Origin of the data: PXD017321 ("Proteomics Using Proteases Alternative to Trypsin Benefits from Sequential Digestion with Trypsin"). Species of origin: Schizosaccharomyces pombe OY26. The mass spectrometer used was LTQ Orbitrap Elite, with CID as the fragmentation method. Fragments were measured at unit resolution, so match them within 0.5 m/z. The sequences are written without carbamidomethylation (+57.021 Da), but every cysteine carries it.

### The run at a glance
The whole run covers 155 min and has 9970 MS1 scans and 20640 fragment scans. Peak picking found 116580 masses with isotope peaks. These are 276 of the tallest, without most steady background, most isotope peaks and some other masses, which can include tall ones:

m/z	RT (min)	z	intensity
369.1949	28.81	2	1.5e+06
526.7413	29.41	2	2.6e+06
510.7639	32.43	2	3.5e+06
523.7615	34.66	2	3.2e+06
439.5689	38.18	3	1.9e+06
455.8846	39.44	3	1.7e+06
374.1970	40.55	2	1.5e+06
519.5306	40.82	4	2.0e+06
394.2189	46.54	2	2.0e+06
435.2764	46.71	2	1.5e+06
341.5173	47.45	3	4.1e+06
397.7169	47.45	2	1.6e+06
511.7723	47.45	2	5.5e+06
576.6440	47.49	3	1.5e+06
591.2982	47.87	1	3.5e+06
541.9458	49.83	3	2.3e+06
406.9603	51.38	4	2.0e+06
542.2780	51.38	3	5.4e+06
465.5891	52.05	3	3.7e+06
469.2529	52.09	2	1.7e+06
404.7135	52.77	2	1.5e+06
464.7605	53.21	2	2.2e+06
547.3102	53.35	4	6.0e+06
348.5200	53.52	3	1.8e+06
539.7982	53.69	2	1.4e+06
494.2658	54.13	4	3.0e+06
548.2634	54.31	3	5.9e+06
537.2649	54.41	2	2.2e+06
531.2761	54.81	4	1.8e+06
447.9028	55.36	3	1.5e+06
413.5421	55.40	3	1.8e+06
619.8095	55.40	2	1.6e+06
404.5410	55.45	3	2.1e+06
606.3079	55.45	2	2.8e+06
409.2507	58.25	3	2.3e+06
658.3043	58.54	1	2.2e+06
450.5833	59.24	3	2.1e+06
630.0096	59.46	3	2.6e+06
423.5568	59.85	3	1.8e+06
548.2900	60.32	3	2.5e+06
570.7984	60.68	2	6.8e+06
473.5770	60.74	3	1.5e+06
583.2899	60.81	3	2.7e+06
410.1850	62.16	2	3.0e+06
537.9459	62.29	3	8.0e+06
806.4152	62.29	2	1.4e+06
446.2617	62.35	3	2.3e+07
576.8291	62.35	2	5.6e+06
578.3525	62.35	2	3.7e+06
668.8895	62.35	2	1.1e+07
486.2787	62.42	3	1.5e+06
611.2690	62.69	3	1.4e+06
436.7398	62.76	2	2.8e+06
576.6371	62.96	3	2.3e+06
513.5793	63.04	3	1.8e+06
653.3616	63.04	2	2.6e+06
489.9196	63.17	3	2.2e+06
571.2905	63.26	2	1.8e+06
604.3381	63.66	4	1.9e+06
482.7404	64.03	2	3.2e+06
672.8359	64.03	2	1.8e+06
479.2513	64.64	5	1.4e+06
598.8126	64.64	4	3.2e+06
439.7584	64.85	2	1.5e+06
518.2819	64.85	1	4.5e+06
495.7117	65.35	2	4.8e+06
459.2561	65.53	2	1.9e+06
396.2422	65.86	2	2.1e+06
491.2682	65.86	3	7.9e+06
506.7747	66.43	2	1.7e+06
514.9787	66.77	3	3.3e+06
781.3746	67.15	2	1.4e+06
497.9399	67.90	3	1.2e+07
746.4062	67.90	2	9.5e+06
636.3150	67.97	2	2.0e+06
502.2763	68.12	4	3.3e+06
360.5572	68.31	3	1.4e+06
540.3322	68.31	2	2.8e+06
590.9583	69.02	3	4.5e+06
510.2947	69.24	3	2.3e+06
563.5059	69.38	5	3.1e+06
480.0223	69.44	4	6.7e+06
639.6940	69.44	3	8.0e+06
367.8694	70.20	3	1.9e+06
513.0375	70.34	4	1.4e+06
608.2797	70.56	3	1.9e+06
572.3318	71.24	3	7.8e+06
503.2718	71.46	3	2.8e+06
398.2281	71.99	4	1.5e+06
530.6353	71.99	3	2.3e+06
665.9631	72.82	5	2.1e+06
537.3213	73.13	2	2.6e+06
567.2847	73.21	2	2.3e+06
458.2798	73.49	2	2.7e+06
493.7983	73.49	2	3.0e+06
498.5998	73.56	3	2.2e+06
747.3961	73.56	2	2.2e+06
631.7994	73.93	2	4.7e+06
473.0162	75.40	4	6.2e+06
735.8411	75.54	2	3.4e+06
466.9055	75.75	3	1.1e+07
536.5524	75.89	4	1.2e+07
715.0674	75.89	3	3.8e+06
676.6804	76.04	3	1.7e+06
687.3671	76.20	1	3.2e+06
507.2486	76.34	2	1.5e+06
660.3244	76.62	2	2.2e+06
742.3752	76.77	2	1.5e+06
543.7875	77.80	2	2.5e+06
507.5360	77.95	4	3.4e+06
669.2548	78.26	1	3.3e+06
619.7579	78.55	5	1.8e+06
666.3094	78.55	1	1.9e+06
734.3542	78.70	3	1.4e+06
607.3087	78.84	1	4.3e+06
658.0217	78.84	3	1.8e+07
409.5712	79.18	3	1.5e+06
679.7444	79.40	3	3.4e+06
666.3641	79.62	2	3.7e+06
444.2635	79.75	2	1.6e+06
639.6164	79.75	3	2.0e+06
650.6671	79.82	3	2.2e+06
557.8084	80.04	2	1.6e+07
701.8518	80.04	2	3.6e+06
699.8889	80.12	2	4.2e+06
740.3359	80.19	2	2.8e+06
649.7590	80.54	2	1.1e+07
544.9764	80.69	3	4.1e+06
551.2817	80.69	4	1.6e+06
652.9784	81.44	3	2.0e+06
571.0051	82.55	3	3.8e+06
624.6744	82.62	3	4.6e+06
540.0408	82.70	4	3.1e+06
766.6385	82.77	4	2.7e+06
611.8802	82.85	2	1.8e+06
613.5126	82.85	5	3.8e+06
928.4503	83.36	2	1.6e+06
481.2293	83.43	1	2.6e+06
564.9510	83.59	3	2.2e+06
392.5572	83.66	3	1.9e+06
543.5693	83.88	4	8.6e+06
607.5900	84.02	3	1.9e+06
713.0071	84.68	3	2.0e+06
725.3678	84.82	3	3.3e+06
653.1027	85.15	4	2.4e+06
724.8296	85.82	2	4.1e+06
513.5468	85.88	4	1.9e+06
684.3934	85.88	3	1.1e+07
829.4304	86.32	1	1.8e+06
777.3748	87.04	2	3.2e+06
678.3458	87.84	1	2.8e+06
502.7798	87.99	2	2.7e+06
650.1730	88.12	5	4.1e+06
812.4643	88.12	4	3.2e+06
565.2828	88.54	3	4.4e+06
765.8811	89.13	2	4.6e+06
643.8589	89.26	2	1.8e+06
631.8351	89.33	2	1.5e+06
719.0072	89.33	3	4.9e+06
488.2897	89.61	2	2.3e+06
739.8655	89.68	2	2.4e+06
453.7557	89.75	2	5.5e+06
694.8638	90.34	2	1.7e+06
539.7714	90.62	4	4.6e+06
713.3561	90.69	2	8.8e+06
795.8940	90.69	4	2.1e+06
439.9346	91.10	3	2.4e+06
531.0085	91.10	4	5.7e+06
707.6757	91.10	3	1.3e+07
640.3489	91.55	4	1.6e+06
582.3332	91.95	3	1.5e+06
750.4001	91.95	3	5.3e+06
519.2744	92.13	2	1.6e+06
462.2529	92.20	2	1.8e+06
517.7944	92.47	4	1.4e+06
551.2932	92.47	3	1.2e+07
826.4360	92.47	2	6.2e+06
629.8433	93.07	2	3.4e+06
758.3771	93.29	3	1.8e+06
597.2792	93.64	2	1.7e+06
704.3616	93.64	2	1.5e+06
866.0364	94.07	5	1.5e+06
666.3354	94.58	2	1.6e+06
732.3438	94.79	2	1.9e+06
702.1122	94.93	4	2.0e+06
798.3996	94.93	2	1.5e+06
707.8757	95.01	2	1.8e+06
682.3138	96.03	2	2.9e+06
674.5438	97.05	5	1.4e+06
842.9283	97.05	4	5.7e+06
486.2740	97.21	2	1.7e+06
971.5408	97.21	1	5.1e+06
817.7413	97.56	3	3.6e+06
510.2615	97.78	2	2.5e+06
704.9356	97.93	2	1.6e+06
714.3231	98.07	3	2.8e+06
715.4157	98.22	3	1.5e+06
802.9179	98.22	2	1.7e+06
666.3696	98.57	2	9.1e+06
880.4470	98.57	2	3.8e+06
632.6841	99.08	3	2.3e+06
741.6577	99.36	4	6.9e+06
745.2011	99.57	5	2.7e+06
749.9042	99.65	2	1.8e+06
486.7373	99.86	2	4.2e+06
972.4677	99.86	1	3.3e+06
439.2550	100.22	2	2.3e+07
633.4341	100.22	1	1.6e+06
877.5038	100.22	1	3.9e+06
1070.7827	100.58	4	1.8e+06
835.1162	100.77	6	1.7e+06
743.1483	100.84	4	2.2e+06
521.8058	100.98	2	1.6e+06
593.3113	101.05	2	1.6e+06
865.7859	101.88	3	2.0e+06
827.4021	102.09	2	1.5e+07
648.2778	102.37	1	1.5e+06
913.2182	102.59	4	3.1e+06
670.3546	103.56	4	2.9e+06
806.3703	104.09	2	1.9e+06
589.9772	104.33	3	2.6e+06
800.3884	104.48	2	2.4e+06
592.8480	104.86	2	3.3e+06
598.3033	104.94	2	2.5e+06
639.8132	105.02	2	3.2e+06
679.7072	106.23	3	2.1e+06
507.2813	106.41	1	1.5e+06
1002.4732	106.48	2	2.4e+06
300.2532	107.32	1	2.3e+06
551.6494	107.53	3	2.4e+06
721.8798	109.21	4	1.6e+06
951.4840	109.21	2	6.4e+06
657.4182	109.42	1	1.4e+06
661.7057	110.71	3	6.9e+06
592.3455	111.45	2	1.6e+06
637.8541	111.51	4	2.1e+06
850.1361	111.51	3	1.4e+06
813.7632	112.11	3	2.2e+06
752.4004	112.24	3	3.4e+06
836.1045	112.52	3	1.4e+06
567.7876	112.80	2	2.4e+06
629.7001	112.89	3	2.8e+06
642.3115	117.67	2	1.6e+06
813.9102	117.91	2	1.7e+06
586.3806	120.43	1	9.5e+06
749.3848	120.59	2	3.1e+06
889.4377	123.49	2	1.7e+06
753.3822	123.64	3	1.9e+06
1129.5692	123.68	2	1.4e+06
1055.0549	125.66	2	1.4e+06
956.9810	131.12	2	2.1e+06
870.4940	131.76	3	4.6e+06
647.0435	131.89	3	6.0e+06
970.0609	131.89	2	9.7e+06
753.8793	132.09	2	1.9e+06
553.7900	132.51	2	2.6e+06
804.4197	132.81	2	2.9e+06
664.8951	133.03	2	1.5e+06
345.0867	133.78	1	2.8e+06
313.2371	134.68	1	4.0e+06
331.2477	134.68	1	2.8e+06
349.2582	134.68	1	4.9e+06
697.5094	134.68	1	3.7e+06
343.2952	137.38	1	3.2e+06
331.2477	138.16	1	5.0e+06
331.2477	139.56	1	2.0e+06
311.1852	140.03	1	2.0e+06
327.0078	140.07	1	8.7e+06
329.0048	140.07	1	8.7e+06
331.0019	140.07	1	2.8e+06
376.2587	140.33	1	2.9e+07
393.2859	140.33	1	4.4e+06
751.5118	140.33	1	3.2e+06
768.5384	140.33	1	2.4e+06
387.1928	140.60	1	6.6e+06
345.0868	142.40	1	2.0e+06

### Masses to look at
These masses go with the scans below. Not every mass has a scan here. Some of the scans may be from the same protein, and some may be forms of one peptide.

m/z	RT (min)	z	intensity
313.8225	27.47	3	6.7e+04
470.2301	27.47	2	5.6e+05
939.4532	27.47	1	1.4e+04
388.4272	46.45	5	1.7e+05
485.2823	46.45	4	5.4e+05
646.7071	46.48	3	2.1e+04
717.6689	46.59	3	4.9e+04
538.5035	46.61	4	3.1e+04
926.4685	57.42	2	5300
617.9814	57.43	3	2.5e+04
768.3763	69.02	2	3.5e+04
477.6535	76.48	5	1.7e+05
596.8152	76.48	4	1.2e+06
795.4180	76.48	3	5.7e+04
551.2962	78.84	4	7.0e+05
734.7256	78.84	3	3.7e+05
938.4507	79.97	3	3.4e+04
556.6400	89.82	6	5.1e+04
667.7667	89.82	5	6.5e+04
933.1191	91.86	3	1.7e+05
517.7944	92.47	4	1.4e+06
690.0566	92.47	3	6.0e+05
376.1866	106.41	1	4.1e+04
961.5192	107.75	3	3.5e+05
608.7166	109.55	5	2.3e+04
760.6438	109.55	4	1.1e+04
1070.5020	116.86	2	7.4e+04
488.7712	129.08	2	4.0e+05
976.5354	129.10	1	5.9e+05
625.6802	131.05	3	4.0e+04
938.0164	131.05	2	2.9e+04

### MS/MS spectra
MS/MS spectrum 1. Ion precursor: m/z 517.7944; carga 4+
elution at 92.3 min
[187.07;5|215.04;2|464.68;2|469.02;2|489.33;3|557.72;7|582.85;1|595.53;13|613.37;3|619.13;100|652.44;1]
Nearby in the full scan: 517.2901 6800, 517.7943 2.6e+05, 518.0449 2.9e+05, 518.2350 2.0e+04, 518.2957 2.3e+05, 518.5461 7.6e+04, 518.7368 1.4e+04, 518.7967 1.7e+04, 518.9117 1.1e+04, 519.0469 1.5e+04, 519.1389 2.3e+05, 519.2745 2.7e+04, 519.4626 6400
Call: DVALVRHIVETFKKNEGL [uncertain, 60%]
Peak annotations:
a2: 187.07
b2: 215.04
y16³⁺: 619.13

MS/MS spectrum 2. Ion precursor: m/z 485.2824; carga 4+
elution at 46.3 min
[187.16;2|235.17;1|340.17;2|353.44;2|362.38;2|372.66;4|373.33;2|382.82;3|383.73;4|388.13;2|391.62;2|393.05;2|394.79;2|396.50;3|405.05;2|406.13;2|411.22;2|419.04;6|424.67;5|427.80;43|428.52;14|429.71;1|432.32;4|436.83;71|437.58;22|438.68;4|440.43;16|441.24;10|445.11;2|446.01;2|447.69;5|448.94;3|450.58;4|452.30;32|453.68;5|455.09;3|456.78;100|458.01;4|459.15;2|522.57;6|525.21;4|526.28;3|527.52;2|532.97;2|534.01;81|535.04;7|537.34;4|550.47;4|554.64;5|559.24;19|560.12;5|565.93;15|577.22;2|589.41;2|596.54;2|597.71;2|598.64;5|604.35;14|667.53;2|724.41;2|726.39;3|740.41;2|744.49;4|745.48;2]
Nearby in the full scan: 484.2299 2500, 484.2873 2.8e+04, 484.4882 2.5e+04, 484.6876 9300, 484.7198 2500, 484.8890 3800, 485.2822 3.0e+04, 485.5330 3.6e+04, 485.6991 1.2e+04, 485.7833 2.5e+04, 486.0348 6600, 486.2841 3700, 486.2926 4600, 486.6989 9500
Call: DPLVRRTIDPCKRALK [probable, 85%]
Peak annotations:
y7²⁺: 436.83
b9²⁺: 534.01

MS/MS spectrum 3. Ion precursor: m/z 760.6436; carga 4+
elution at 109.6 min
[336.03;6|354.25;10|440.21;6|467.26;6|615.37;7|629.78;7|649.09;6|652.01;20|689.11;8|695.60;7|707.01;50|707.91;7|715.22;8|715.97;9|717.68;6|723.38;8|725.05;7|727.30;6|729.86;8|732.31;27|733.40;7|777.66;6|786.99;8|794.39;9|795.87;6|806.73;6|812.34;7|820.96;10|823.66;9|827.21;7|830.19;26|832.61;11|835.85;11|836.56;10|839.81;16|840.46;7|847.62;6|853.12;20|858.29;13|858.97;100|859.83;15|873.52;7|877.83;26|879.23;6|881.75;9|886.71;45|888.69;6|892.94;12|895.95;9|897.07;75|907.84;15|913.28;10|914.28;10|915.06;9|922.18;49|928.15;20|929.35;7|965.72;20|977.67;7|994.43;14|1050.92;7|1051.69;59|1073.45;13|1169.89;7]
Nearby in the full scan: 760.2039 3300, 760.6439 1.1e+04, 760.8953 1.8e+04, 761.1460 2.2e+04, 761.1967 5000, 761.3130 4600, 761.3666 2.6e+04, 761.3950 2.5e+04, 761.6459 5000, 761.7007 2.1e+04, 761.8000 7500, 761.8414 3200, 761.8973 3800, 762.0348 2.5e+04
Call: DTHLGGEDFDVALVRHIVETFKKNEGL [probable, 90%]
Peak annotations:
b3: 354.25
b4: 467.26
y17³⁺: 652.01
y14²⁺: 835.85
y22³⁺: 839.81
b16²⁺: 881.75

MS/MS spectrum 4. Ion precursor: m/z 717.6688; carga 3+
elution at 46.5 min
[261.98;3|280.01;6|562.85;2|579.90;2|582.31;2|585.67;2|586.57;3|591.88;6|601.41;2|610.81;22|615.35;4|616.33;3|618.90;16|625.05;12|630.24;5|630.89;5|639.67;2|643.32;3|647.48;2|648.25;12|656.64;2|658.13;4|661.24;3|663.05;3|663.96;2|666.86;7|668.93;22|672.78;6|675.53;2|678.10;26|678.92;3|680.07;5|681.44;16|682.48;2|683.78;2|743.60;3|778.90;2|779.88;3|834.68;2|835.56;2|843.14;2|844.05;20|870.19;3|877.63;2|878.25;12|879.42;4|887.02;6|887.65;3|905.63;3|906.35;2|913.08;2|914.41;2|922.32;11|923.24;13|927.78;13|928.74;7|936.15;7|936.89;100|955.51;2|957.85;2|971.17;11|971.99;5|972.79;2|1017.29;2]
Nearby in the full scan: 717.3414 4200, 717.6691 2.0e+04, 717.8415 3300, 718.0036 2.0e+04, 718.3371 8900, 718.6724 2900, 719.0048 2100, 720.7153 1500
Call: DMARKEAIENGNRAESVCT [secure, 99%]
Peak annotations:
y2-H2O: 261.98
y2: 280.01
y11²⁺: 618.90
y6-H2O: 648.25
y12²⁺: 675.53
b18³⁺: 678.10
b14²⁺: 778.90
b16-H2O²⁺ or b16-NH3²⁺: 878.25
b16²⁺: 887.02
b17-H2O²⁺ or b17-NH3²⁺: 927.78
b17²⁺: 936.89

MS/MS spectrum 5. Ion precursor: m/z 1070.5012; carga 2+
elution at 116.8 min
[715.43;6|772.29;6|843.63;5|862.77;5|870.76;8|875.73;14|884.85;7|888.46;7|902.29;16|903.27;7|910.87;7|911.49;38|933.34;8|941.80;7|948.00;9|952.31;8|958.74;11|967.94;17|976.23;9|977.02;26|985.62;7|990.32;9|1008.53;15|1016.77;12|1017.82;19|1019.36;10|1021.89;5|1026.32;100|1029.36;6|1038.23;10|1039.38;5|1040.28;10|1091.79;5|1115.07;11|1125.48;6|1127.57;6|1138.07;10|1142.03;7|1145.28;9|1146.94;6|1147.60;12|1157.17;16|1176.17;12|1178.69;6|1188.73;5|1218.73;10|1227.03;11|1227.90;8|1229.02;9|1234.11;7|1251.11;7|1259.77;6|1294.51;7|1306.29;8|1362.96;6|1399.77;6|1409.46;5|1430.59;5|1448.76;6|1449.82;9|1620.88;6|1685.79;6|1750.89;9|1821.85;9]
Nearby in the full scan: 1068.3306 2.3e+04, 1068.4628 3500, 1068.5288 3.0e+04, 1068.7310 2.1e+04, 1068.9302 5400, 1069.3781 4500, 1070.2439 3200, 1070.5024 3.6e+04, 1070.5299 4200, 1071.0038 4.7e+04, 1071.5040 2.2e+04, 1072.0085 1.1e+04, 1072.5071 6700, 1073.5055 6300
Call: DSSITVAGSSGLTDSEIEAMVA [uncertain, 60%]
Peak annotations:
y11: 1178.69
y15-H2O: 1448.76
b17: 1620.88

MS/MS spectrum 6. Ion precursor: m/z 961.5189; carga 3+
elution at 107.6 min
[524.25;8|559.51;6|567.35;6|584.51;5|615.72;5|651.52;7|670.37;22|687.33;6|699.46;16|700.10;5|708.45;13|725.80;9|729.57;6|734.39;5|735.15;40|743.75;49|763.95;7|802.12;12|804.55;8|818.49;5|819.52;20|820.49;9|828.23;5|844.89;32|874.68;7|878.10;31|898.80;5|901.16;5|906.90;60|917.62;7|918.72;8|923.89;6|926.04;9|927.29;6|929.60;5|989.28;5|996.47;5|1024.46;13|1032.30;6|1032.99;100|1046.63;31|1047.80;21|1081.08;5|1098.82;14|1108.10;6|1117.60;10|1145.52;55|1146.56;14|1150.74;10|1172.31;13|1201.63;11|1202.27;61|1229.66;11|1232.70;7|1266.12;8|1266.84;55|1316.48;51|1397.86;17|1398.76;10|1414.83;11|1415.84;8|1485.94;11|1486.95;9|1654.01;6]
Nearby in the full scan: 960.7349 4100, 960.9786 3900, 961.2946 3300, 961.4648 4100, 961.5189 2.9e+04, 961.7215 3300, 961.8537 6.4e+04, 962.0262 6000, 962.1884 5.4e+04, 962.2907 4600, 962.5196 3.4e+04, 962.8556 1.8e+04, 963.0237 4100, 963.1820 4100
Call: DNKLIGNFQLTGIAPAPKGQPQIEVSF [probable, 90%]
Peak annotations:
b5: 584.51
y14²⁺: 735.15
b14²⁺: 743.75
b16-H2O²⁺: 818.49
y7: 819.52
y7 M+1: 820.49
b24³⁺: 844.89
b26³⁺: 906.90
y18²⁺: 927.29
y8-H2O: 929.60
b20²⁺: 1032.99
b21²⁺: 1081.08
b22²⁺: 1145.52
b23²⁺: 1201.63
y11: 1229.66
b24²⁺: 1266.12
y13: 1397.86
y13 M+1: 1398.76
b13: 1414.83
b13 M+1: 1415.84
b14: 1485.94
b14 M+1: 1486.95
b16: 1654.01

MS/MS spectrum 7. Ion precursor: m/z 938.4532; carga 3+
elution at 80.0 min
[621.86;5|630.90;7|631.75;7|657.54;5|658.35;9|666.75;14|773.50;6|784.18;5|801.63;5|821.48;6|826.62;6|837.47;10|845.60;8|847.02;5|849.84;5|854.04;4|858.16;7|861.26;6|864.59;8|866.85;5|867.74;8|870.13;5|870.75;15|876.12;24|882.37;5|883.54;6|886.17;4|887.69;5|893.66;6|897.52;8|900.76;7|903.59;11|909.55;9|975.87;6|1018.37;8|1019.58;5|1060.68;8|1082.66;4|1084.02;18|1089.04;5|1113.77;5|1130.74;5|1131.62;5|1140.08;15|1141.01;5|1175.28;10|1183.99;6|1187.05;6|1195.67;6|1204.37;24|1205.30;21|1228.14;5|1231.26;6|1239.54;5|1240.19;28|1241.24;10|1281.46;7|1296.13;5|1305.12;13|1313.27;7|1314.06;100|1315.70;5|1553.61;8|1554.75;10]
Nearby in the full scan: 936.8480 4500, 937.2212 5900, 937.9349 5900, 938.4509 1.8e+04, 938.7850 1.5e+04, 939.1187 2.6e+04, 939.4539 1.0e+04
Call: DKATNKDSSITVAGSSGLTDSEIEAM[Oxidation]VA [probable, 90%]
Peak annotations:
b6: 658.35
b13²⁺: 666.75
b26³⁺: 876.12
b10: 1060.68
b24²⁺: 1204.37
b26²⁺: 1313.27
y16: 1553.61

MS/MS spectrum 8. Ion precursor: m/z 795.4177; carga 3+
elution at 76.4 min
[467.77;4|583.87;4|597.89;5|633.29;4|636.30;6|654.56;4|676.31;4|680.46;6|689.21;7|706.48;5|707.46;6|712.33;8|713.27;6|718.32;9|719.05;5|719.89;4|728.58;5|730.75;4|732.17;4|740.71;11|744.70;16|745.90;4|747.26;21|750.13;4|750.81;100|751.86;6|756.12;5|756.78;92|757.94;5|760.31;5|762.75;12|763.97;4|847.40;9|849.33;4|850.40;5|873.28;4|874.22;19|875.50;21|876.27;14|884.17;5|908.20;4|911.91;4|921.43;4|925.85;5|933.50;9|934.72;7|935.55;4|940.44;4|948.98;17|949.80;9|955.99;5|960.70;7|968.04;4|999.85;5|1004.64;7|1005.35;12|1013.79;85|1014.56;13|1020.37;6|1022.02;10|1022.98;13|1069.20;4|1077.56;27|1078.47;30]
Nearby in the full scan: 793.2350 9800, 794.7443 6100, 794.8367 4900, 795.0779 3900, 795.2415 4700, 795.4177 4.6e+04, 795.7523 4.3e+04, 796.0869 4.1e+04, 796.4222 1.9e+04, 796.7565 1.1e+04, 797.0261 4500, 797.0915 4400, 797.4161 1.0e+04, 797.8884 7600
Call: DATGPKHINMEISRAQFEKLV [probable, 90%]
Peak annotations:
b7: 707.46
b20³⁺: 756.78
b16²⁺: 875.50
b17²⁺: 948.98
b18²⁺: 1013.79
y9 or b19²⁺: 1077.56

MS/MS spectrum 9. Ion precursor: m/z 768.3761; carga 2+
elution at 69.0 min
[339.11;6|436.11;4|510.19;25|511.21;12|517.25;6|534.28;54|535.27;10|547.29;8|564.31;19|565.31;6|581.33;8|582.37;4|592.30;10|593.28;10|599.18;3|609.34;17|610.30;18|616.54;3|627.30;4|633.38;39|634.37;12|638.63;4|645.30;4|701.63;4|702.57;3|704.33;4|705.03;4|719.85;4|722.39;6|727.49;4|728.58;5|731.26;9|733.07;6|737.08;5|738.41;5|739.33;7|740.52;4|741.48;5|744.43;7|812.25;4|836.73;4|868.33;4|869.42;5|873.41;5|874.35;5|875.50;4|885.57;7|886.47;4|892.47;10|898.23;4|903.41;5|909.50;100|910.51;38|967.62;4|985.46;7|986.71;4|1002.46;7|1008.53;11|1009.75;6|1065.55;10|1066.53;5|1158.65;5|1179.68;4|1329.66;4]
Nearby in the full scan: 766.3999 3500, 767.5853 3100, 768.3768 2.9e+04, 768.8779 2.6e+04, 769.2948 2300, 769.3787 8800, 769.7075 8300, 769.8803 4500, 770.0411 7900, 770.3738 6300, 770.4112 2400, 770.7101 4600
Call: ELNNGVFEVRSTNG [secure, 99%]
Peak annotations:
b3-H2O: 339.11
b5-H2O: 510.19
y5-NH3: 517.25
y5: 534.28
y5 M+1: 535.27
b6-H2O: 609.34
b6-NH3: 610.30
b6: 627.30
y6: 633.38
y6 M+1: 634.37
y7-H2O: 744.43
y8-NH3: 892.47
b8: 903.41
y8: 909.50
y8 M+1: 910.51
b9-NH3: 985.46
b9: 1002.46
y9: 1008.53
y10: 1065.55
y10 M+1: 1066.53
b10: 1158.65
y11: 1179.68
b12-NH3: 1329.66

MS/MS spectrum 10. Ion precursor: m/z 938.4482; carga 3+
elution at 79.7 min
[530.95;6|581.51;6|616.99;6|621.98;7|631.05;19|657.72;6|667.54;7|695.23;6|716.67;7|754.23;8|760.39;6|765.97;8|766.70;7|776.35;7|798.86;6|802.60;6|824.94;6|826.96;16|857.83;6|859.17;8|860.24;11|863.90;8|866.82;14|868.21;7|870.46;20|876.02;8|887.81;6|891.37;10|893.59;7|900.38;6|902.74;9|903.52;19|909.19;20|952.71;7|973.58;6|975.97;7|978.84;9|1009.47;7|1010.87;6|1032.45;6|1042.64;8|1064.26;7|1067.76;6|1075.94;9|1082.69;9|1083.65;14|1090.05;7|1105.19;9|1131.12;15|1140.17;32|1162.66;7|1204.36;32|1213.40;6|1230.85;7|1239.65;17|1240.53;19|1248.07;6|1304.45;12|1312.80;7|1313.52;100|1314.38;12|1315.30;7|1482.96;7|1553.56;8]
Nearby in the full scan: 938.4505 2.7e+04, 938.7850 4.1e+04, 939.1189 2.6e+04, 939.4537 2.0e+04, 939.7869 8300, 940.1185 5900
Same precursor as scan 7 and at about the same time. The peaks in common include scan 7's b24²⁺, b26²⁺ and y16.
Call: DKATNKDSSITVAGSSGLTDSEIEAM[Oxidation]VA [probable, 90%]
Peak annotations:
b10²⁺: 530.95
b11²⁺: 581.51
b12²⁺: 631.05
b25³⁺: 826.96
b8: 860.24
b18²⁺: 866.82
b10-H2O: 1042.64
b24²⁺: 1204.36
b25²⁺: 1239.65
b26²⁺: 1313.52
y16: 1553.56

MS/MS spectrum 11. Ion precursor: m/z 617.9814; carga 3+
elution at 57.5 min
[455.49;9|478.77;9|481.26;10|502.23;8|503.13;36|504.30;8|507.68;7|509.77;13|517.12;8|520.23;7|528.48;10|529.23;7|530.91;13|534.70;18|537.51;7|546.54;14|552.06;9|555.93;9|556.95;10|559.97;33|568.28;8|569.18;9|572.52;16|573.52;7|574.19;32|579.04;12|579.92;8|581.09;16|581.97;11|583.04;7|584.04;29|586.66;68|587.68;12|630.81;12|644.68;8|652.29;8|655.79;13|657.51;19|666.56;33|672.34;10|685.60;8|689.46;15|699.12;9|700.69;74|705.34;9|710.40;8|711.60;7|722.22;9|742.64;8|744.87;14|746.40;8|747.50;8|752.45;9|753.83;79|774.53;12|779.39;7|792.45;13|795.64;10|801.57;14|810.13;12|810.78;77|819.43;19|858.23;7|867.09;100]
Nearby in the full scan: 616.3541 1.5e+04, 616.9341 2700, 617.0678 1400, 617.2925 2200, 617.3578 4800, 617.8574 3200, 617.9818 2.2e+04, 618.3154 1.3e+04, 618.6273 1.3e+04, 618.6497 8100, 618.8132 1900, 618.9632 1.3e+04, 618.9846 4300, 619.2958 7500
Relative to scan 10, the neutral mass is about 961.40 Da lighter. The peaks in common include that scan's b10²⁺, b12²⁺ and b18²⁺.
Call: DKATNKDSSITVAGSSGLT [probable, 90%]
Peak annotations:
b10²⁺: 530.91
b12²⁺: 630.81
b13²⁺: 666.56
y9: 792.45
b17²⁺: 810.78
b18²⁺: 867.09

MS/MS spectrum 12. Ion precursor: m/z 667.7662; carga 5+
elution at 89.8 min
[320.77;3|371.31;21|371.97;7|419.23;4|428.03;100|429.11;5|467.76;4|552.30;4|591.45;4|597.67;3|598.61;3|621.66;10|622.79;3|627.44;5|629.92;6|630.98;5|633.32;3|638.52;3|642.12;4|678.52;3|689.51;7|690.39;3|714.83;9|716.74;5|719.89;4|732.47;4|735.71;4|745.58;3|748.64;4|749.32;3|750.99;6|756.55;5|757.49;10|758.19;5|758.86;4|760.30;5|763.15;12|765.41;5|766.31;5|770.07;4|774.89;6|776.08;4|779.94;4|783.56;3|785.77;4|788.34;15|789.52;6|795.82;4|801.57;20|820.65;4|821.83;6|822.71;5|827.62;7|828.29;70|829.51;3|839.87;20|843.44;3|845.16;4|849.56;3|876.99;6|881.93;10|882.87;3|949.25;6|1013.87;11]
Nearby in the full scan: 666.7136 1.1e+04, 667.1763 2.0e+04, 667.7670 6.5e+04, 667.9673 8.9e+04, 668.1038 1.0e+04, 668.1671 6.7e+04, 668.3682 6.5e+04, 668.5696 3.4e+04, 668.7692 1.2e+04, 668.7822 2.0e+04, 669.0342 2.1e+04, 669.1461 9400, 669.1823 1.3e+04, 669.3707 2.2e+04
Call: DATGPKHINMEISRAQFEKLVDPLVRRTI [probable, 90%]
Peak annotations:
y3-H2O: 371.31
y7²⁺: 428.03
y18³⁺: 714.83
y6: 757.49
y20³⁺: 801.57
b18²⁺: 1013.87

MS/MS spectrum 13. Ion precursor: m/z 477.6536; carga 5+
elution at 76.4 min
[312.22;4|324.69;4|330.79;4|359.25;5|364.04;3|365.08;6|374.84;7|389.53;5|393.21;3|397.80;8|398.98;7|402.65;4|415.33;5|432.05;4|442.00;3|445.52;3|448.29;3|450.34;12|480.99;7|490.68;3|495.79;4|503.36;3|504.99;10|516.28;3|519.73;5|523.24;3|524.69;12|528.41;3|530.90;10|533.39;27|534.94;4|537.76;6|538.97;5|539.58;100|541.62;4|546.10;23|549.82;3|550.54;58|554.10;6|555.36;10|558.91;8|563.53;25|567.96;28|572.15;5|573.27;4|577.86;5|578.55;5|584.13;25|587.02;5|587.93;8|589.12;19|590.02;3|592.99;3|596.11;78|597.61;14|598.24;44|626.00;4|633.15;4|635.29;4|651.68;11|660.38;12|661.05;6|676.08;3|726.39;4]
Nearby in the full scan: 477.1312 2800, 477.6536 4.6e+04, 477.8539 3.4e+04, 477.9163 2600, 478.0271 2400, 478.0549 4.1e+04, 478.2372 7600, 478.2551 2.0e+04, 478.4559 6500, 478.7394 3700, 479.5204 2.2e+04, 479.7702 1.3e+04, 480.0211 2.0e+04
Call: DATGPKHINMEISRAQFEKLV [secure, 99%]
Peak annotations:
y3: 359.25
y10³⁺: 397.80
b10²⁺: 533.39
y9²⁺: 539.58
b16³⁺: 584.13
y10²⁺: 596.11
b11²⁺: 598.24
y5: 635.29
y11²⁺: 660.38

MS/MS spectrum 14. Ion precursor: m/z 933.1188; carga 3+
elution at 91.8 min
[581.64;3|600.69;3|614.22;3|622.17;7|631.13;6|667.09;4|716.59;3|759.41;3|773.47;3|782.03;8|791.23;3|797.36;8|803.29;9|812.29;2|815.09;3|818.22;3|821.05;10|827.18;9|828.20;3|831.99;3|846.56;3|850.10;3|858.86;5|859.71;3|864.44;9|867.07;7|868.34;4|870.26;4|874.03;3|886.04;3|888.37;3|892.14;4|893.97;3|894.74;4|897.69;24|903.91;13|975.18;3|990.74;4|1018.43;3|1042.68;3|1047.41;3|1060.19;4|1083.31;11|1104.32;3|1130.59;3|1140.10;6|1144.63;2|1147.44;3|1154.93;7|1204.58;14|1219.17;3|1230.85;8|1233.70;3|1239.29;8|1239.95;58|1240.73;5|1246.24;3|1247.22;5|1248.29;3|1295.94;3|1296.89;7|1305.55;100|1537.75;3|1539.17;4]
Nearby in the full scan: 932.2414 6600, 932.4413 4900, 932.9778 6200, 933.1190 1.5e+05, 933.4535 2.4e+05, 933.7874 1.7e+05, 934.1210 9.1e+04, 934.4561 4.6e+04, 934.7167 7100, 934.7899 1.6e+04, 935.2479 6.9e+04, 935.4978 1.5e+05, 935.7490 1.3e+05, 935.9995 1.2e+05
Relative to scan 10, this peptide measures about 15.99 Da lighter. The peaks in common include scan 10's b18²⁺, b25²⁺ and b25³⁺. Moved by the same mass, divided by the ion's charge: scan 10's b26²⁺ to 1305.55, y16 to 1537.75.
Call: DKATNKDSSITVAGSSGLTDSEIEAMVA [probable, 90%]
Peak annotations:
b7: 773.47
b16²⁺: 782.03
b24³⁺: 803.29
b25³⁺: 827.18
b18²⁺: 867.07
b27-H2O³⁺: 897.69
b27³⁺: 903.91
b20²⁺: 975.18
b22²⁺: 1083.31
b25-H2O²⁺: 1230.85
b25²⁺: 1239.95
b26²⁺: 1305.55
y16: 1537.75

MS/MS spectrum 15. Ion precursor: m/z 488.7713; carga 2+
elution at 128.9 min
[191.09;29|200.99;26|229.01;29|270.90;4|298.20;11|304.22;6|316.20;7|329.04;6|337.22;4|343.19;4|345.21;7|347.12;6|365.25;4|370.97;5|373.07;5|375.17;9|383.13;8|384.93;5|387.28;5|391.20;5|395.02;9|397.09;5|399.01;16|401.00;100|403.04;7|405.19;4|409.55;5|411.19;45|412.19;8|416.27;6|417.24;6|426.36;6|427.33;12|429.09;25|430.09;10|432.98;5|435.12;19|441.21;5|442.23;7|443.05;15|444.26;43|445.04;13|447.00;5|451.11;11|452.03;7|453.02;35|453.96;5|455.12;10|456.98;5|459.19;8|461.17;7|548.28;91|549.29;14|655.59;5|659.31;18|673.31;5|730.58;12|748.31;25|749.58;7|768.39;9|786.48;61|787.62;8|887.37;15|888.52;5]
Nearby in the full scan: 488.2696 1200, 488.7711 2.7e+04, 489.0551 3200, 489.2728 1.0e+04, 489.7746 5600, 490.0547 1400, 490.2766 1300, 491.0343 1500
Call: DISLPFITA [secure, 99%]
Peak annotations:
y2: 191.09
a2: 200.99
b2: 229.01
y3: 304.22
b3: 316.20
b4-H2O: 411.19
b4-H2O M+1: 412.19
b4: 429.09
b4 M+1: 430.09
y4: 451.11
y5: 548.28
y5 M+1: 549.29
b6: 673.31
y7: 748.31
b7-H2O: 768.39
b7: 786.48
b7 M+1: 787.62
b8: 887.37
b8 M+1: 888.52

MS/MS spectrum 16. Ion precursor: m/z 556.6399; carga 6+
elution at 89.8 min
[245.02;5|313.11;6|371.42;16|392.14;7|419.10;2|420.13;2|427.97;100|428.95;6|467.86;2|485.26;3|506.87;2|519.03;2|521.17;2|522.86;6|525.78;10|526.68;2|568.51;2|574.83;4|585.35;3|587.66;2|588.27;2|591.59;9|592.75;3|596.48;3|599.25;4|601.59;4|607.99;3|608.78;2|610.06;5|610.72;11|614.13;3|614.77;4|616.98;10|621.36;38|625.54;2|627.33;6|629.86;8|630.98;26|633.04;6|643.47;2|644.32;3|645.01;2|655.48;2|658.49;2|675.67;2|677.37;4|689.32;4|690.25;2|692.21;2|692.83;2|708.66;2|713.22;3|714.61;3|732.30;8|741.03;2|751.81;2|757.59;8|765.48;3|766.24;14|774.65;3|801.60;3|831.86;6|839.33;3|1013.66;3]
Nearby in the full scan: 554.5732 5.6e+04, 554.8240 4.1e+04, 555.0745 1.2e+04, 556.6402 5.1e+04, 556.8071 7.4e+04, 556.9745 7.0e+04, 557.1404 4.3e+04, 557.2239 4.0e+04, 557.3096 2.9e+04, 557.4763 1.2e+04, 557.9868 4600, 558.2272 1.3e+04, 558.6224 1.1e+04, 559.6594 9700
The same neutral mass as scan 12, in a different charge state and at about the same time. Recurring here: scan 12's b18²⁺, y6 and y7²⁺.
Call: DATGPKHINMEISRAQFEKLVDPLVRRTI [probable, 90%]
Peak annotations:
y3-H2O: 371.42
y7²⁺: 427.97
y10²⁺: 591.59
y5: 644.32
y6: 757.59
b18²⁺: 1013.66

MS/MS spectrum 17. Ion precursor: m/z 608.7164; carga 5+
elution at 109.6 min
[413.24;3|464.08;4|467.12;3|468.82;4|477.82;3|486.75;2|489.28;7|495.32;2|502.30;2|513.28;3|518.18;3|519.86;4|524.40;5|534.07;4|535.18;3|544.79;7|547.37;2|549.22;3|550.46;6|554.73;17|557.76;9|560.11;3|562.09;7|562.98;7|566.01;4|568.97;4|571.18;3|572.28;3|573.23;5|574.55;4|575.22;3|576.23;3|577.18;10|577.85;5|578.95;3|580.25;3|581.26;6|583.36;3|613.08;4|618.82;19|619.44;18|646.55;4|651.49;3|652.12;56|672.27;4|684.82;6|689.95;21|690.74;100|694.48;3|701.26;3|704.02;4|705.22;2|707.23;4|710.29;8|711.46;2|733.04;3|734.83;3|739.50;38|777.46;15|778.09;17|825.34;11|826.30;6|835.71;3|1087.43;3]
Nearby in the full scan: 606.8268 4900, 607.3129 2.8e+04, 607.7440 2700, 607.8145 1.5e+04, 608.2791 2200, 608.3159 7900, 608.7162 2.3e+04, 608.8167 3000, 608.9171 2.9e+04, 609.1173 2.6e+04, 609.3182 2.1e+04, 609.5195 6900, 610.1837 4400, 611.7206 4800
Call: DTHLGGEDFDVALVRHIVETFKKNEGL [probable, 90%]
Peak annotations:
b4: 467.12
y14³⁺: 557.76
b6: 581.26
y16³⁺: 618.82
y17³⁺: 652.12
b7: 710.29
b7 M+1: 711.46
y19³⁺: 739.50
b8: 825.34
b8 M+1: 826.30
b10: 1087.43

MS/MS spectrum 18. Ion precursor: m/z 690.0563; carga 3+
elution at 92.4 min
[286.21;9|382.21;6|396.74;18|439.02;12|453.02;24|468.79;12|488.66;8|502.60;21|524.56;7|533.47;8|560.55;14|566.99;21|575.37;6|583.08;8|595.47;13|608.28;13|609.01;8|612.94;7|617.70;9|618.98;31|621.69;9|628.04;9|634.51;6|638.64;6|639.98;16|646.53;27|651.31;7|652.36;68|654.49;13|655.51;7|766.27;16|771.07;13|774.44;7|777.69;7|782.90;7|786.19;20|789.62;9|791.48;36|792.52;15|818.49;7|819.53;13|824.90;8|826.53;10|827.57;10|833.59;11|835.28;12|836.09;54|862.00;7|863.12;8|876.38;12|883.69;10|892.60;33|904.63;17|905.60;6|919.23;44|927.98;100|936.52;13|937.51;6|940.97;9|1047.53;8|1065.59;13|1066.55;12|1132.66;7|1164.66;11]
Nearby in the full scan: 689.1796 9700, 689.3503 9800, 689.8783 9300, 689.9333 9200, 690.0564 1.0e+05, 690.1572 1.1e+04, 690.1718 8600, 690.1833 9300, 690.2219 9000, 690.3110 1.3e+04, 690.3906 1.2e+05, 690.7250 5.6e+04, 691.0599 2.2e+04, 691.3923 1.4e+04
Call: DVALVRHIVETFKKNEGL [secure, 99%]
Peak annotations:
b3: 286.21
b8²⁺: 453.02
y8²⁺: 468.79
b9²⁺: 502.60
y9²⁺: 533.47
b10²⁺: 566.99
y10²⁺: 583.08
b11²⁺: 617.70
y16³⁺: 618.98
b6: 654.49
b6 M+1: 655.51
b7-NH3: 774.44
y13²⁺: 786.19
b7: 791.48
b7 M+1: 792.52
y7-NH3: 818.49
y14-H2O²⁺: 826.53
b15²⁺: 876.38
b8: 904.63
b8 M+1: 905.60
y16²⁺: 927.98
y8: 936.52
y8 M+1: 937.51
y9-H2O: 1047.53
y9: 1065.59
b10: 1132.66
y10: 1164.66

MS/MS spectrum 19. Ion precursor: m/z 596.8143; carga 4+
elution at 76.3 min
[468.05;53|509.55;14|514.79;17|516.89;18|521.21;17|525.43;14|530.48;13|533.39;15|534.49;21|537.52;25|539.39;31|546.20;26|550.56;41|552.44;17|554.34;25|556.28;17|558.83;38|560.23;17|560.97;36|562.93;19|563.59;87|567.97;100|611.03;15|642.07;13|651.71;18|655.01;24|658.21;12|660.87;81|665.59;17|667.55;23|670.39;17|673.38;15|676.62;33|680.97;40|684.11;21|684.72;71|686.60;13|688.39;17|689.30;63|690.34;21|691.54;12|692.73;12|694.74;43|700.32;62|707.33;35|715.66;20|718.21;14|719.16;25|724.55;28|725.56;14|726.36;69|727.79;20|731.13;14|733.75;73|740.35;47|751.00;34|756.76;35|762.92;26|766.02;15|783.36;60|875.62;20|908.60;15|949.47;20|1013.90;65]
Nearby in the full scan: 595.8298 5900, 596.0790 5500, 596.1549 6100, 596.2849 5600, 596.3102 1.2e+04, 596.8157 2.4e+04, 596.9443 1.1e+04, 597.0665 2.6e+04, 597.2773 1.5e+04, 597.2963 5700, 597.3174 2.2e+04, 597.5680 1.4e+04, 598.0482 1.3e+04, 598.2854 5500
The same neutral mass as scan 8, in a different charge state and at about the same time. Shared peaks include that scan's b7, b16²⁺ and b18²⁺.
Call: DATGPKHINMEISRAQFEKLV [secure, 99%]
Peak annotations:
b9²⁺: 468.05
b10²⁺: 533.39
y17³⁺: 680.97
b7: 707.33
y12²⁺: 726.36
y19³⁺: 733.75
y13²⁺: 783.36
b16²⁺: 875.62
b18²⁺: 1013.90

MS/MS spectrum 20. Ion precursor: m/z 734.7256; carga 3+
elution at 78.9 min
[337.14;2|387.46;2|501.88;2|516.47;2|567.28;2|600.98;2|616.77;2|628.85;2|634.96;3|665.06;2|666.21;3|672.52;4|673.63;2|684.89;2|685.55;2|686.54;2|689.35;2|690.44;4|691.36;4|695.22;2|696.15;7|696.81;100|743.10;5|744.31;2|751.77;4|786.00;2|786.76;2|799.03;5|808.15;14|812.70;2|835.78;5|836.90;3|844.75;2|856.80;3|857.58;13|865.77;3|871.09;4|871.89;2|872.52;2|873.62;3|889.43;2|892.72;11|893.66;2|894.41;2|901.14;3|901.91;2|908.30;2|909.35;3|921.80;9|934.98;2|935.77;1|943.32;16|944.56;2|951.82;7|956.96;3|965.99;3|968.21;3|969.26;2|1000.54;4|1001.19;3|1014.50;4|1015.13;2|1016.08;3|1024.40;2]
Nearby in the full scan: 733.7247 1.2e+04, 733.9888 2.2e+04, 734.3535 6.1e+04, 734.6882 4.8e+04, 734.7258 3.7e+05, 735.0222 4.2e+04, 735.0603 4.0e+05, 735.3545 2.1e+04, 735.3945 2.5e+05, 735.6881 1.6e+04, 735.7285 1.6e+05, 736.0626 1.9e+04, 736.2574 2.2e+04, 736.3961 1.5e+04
Call: DGQTAVEIRVFQGERELVR [secure, 99%]
Peak annotations:
y5: 672.52
y18³⁺: 696.81
y15²⁺: 901.14
b18²⁺: 1014.50

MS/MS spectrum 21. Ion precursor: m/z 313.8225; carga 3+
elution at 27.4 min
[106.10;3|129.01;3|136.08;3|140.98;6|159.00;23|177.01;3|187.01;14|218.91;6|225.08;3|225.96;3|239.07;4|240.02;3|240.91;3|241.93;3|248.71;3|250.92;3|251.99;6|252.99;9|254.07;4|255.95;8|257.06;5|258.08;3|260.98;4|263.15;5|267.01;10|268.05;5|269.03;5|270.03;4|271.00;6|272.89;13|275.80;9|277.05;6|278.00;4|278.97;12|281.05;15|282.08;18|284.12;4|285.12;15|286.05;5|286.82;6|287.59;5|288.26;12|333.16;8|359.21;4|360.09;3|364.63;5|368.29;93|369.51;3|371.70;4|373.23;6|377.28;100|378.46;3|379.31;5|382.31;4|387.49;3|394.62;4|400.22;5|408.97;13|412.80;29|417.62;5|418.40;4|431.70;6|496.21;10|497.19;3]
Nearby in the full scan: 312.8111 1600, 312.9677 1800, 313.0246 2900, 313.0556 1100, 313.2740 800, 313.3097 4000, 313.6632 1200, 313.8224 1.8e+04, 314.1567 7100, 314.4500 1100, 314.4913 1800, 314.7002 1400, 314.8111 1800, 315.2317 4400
Call: DAEKYRAS [secure, 99%]
Peak annotations:
y1: 106.10
imm Y: 136.08
a2 or y2-H2O: 159.00
y2: 177.01
b2: 187.01
y7³⁺: 275.80
b7³⁺: 278.97
y3: 333.16
y6-H2O²⁺: 368.29
y6²⁺: 377.28
y7²⁺: 412.80
y4: 496.21
y4 M+1: 497.19

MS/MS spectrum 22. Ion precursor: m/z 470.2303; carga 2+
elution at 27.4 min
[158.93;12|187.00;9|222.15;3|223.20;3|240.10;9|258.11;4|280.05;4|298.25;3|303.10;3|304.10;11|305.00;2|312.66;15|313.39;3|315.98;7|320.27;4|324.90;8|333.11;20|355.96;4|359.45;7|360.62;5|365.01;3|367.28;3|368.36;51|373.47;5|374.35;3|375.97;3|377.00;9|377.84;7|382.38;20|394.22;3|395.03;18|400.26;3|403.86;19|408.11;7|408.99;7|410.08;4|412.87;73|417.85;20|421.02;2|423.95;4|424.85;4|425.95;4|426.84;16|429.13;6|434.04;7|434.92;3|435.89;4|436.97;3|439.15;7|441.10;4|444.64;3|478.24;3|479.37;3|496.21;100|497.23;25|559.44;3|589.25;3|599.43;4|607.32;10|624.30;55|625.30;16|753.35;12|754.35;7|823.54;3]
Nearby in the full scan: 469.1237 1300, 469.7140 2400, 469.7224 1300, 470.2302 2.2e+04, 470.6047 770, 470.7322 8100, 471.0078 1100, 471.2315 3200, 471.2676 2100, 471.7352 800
Same neutral mass as scan 21, at another charge and at about the same time. Recurring here: scan 21's b2, y3, y4 and y7²⁺.
Call: DAEKYRAS [secure, 99%]
Peak annotations:
a2 or y2-H2O: 158.93
b2: 187.00
y5²⁺: 312.66
b3: 315.98
y3: 333.11
y6-H2O²⁺: 368.36
b6²⁺: 382.38
y7-H2O²⁺: 403.86
y7²⁺: 412.87
b7²⁺: 417.85
y4-H2O: 478.24
y4: 496.21
y4 M+1: 497.23
b5-H2O: 589.25
b5 or y5-NH3: 607.32
y5: 624.30
y5 M+1: 625.30
y6: 753.35
y6 M+1: 754.35

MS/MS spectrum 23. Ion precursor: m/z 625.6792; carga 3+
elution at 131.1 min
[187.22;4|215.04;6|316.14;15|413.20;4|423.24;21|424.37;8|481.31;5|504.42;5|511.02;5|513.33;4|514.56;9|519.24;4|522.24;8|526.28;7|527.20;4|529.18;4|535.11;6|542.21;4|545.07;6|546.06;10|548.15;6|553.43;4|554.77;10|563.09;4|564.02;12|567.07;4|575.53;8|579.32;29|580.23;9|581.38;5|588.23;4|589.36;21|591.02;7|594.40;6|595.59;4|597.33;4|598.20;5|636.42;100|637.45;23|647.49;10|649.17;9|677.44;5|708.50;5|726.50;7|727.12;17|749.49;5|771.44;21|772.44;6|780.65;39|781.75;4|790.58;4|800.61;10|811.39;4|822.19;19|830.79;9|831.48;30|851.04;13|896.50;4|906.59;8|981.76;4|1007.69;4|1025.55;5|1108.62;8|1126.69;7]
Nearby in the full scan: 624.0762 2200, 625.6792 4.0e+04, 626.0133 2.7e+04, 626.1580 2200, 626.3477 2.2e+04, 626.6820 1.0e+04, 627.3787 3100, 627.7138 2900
Call: DVTPLSLGIETLGGVFTR [secure, 99%]
Peak annotations:
b2: 215.04
b3: 316.14
b4: 413.20
y3: 423.24
y3 M+1: 424.37
b10²⁺: 513.33
y4: 522.24
b5: 526.28
b11-H2O²⁺: 554.77
b11²⁺: 564.02
y11²⁺: 575.53
y5: 579.32
y5 M+1: 580.23
y6: 636.42
y6 M+1: 637.45
b13²⁺: 649.17
b14²⁺: 677.44
b7: 726.50
b15²⁺: 727.12
y7: 749.49
y15-H2O²⁺: 771.44
y15²⁺: 780.65
b16²⁺: 800.61
y16-H2O²⁺: 822.19
y16²⁺: 830.79
b17²⁺: 851.04
b9: 896.50
b10: 1025.55
b11-H2O: 1108.62
b11: 1126.69

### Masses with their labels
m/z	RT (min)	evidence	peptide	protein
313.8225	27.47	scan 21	DAEKYRAS	ssc1
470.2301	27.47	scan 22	DAEKYRAS	ssc1
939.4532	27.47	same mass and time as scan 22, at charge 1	DAEKYRAS	ssc1
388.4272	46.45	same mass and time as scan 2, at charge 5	DPLVRRTIDPCKRALK	ssc1
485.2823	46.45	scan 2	DPLVRRTIDPCKRALK	ssc1
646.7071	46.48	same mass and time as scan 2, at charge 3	DPLVRRTIDPCKRALK	ssc1
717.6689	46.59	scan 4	DMARKEAIENGNRAESVCT	ssc1
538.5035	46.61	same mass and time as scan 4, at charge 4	DMARKEAIENGNRAESVCT	ssc1
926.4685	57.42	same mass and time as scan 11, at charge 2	DKATNKDSSITVAGSSGLT	ssc1
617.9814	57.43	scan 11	DKATNKDSSITVAGSSGLT	ssc1
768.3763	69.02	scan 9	ELNNGVFEVRSTNG	ssc1
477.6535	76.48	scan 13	DATGPKHINMEISRAQFEKLV	ssc1
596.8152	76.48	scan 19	DATGPKHINMEISRAQFEKLV	ssc1
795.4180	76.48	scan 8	DATGPKHINMEISRAQFEKLV	ssc1
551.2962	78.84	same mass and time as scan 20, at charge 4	DGQTAVEIRVFQGERELVR	ssc1
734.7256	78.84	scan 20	DGQTAVEIRVFQGERELVR	ssc1
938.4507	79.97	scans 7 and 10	DKATNKDSSITVAGSSGLTDSEIEAM[Oxidation]VA	ssc1
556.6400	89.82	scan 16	DATGPKHINMEISRAQFEKLVDPLVRRTI	ssc1
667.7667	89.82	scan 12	DATGPKHINMEISRAQFEKLVDPLVRRTI	ssc1
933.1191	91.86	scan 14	DKATNKDSSITVAGSSGLTDSEIEAMVA	ssc1
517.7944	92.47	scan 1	DVALVRHIVETFKKNEGL (uncertain)	ssc1, if the peptide is right
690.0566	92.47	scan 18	DVALVRHIVETFKKNEGL	ssc1
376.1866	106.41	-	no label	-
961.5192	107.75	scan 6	DNKLIGNFQLTGIAPAPKGQPQIEVSF	ssc1
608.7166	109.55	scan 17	DTHLGGEDFDVALVRHIVETFKKNEGL	ssc1
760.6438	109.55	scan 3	DTHLGGEDFDVALVRHIVETFKKNEGL	ssc1
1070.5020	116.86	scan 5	DSSITVAGSSGLTDSEIEAMVA (uncertain)	ssc1, if the peptide is right
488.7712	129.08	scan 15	DISLPFITA	ssc1
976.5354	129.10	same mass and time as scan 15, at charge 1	DISLPFITA	ssc1
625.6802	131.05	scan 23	DVTPLSLGIETLGGVFTR	ssc1
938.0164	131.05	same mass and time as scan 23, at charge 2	DVTPLSLGIETLGGVFTR	ssc1

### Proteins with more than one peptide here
- Scans 2, 3, 4, 6, 7, 8, 9, 10, 11, 12, 13, 14, 15, 16, 17, 18, 19, 20, 21, 22 and 23: 14 peptides of Iron-sulfur cluster biogenesis chaperone, mitochondrial (ssc1, P22774). These scans cover residues 253-293, 323-368, 436-453, 474-519 and 533-587 of its 674 residues. Scans 1 and 5 may belong here too.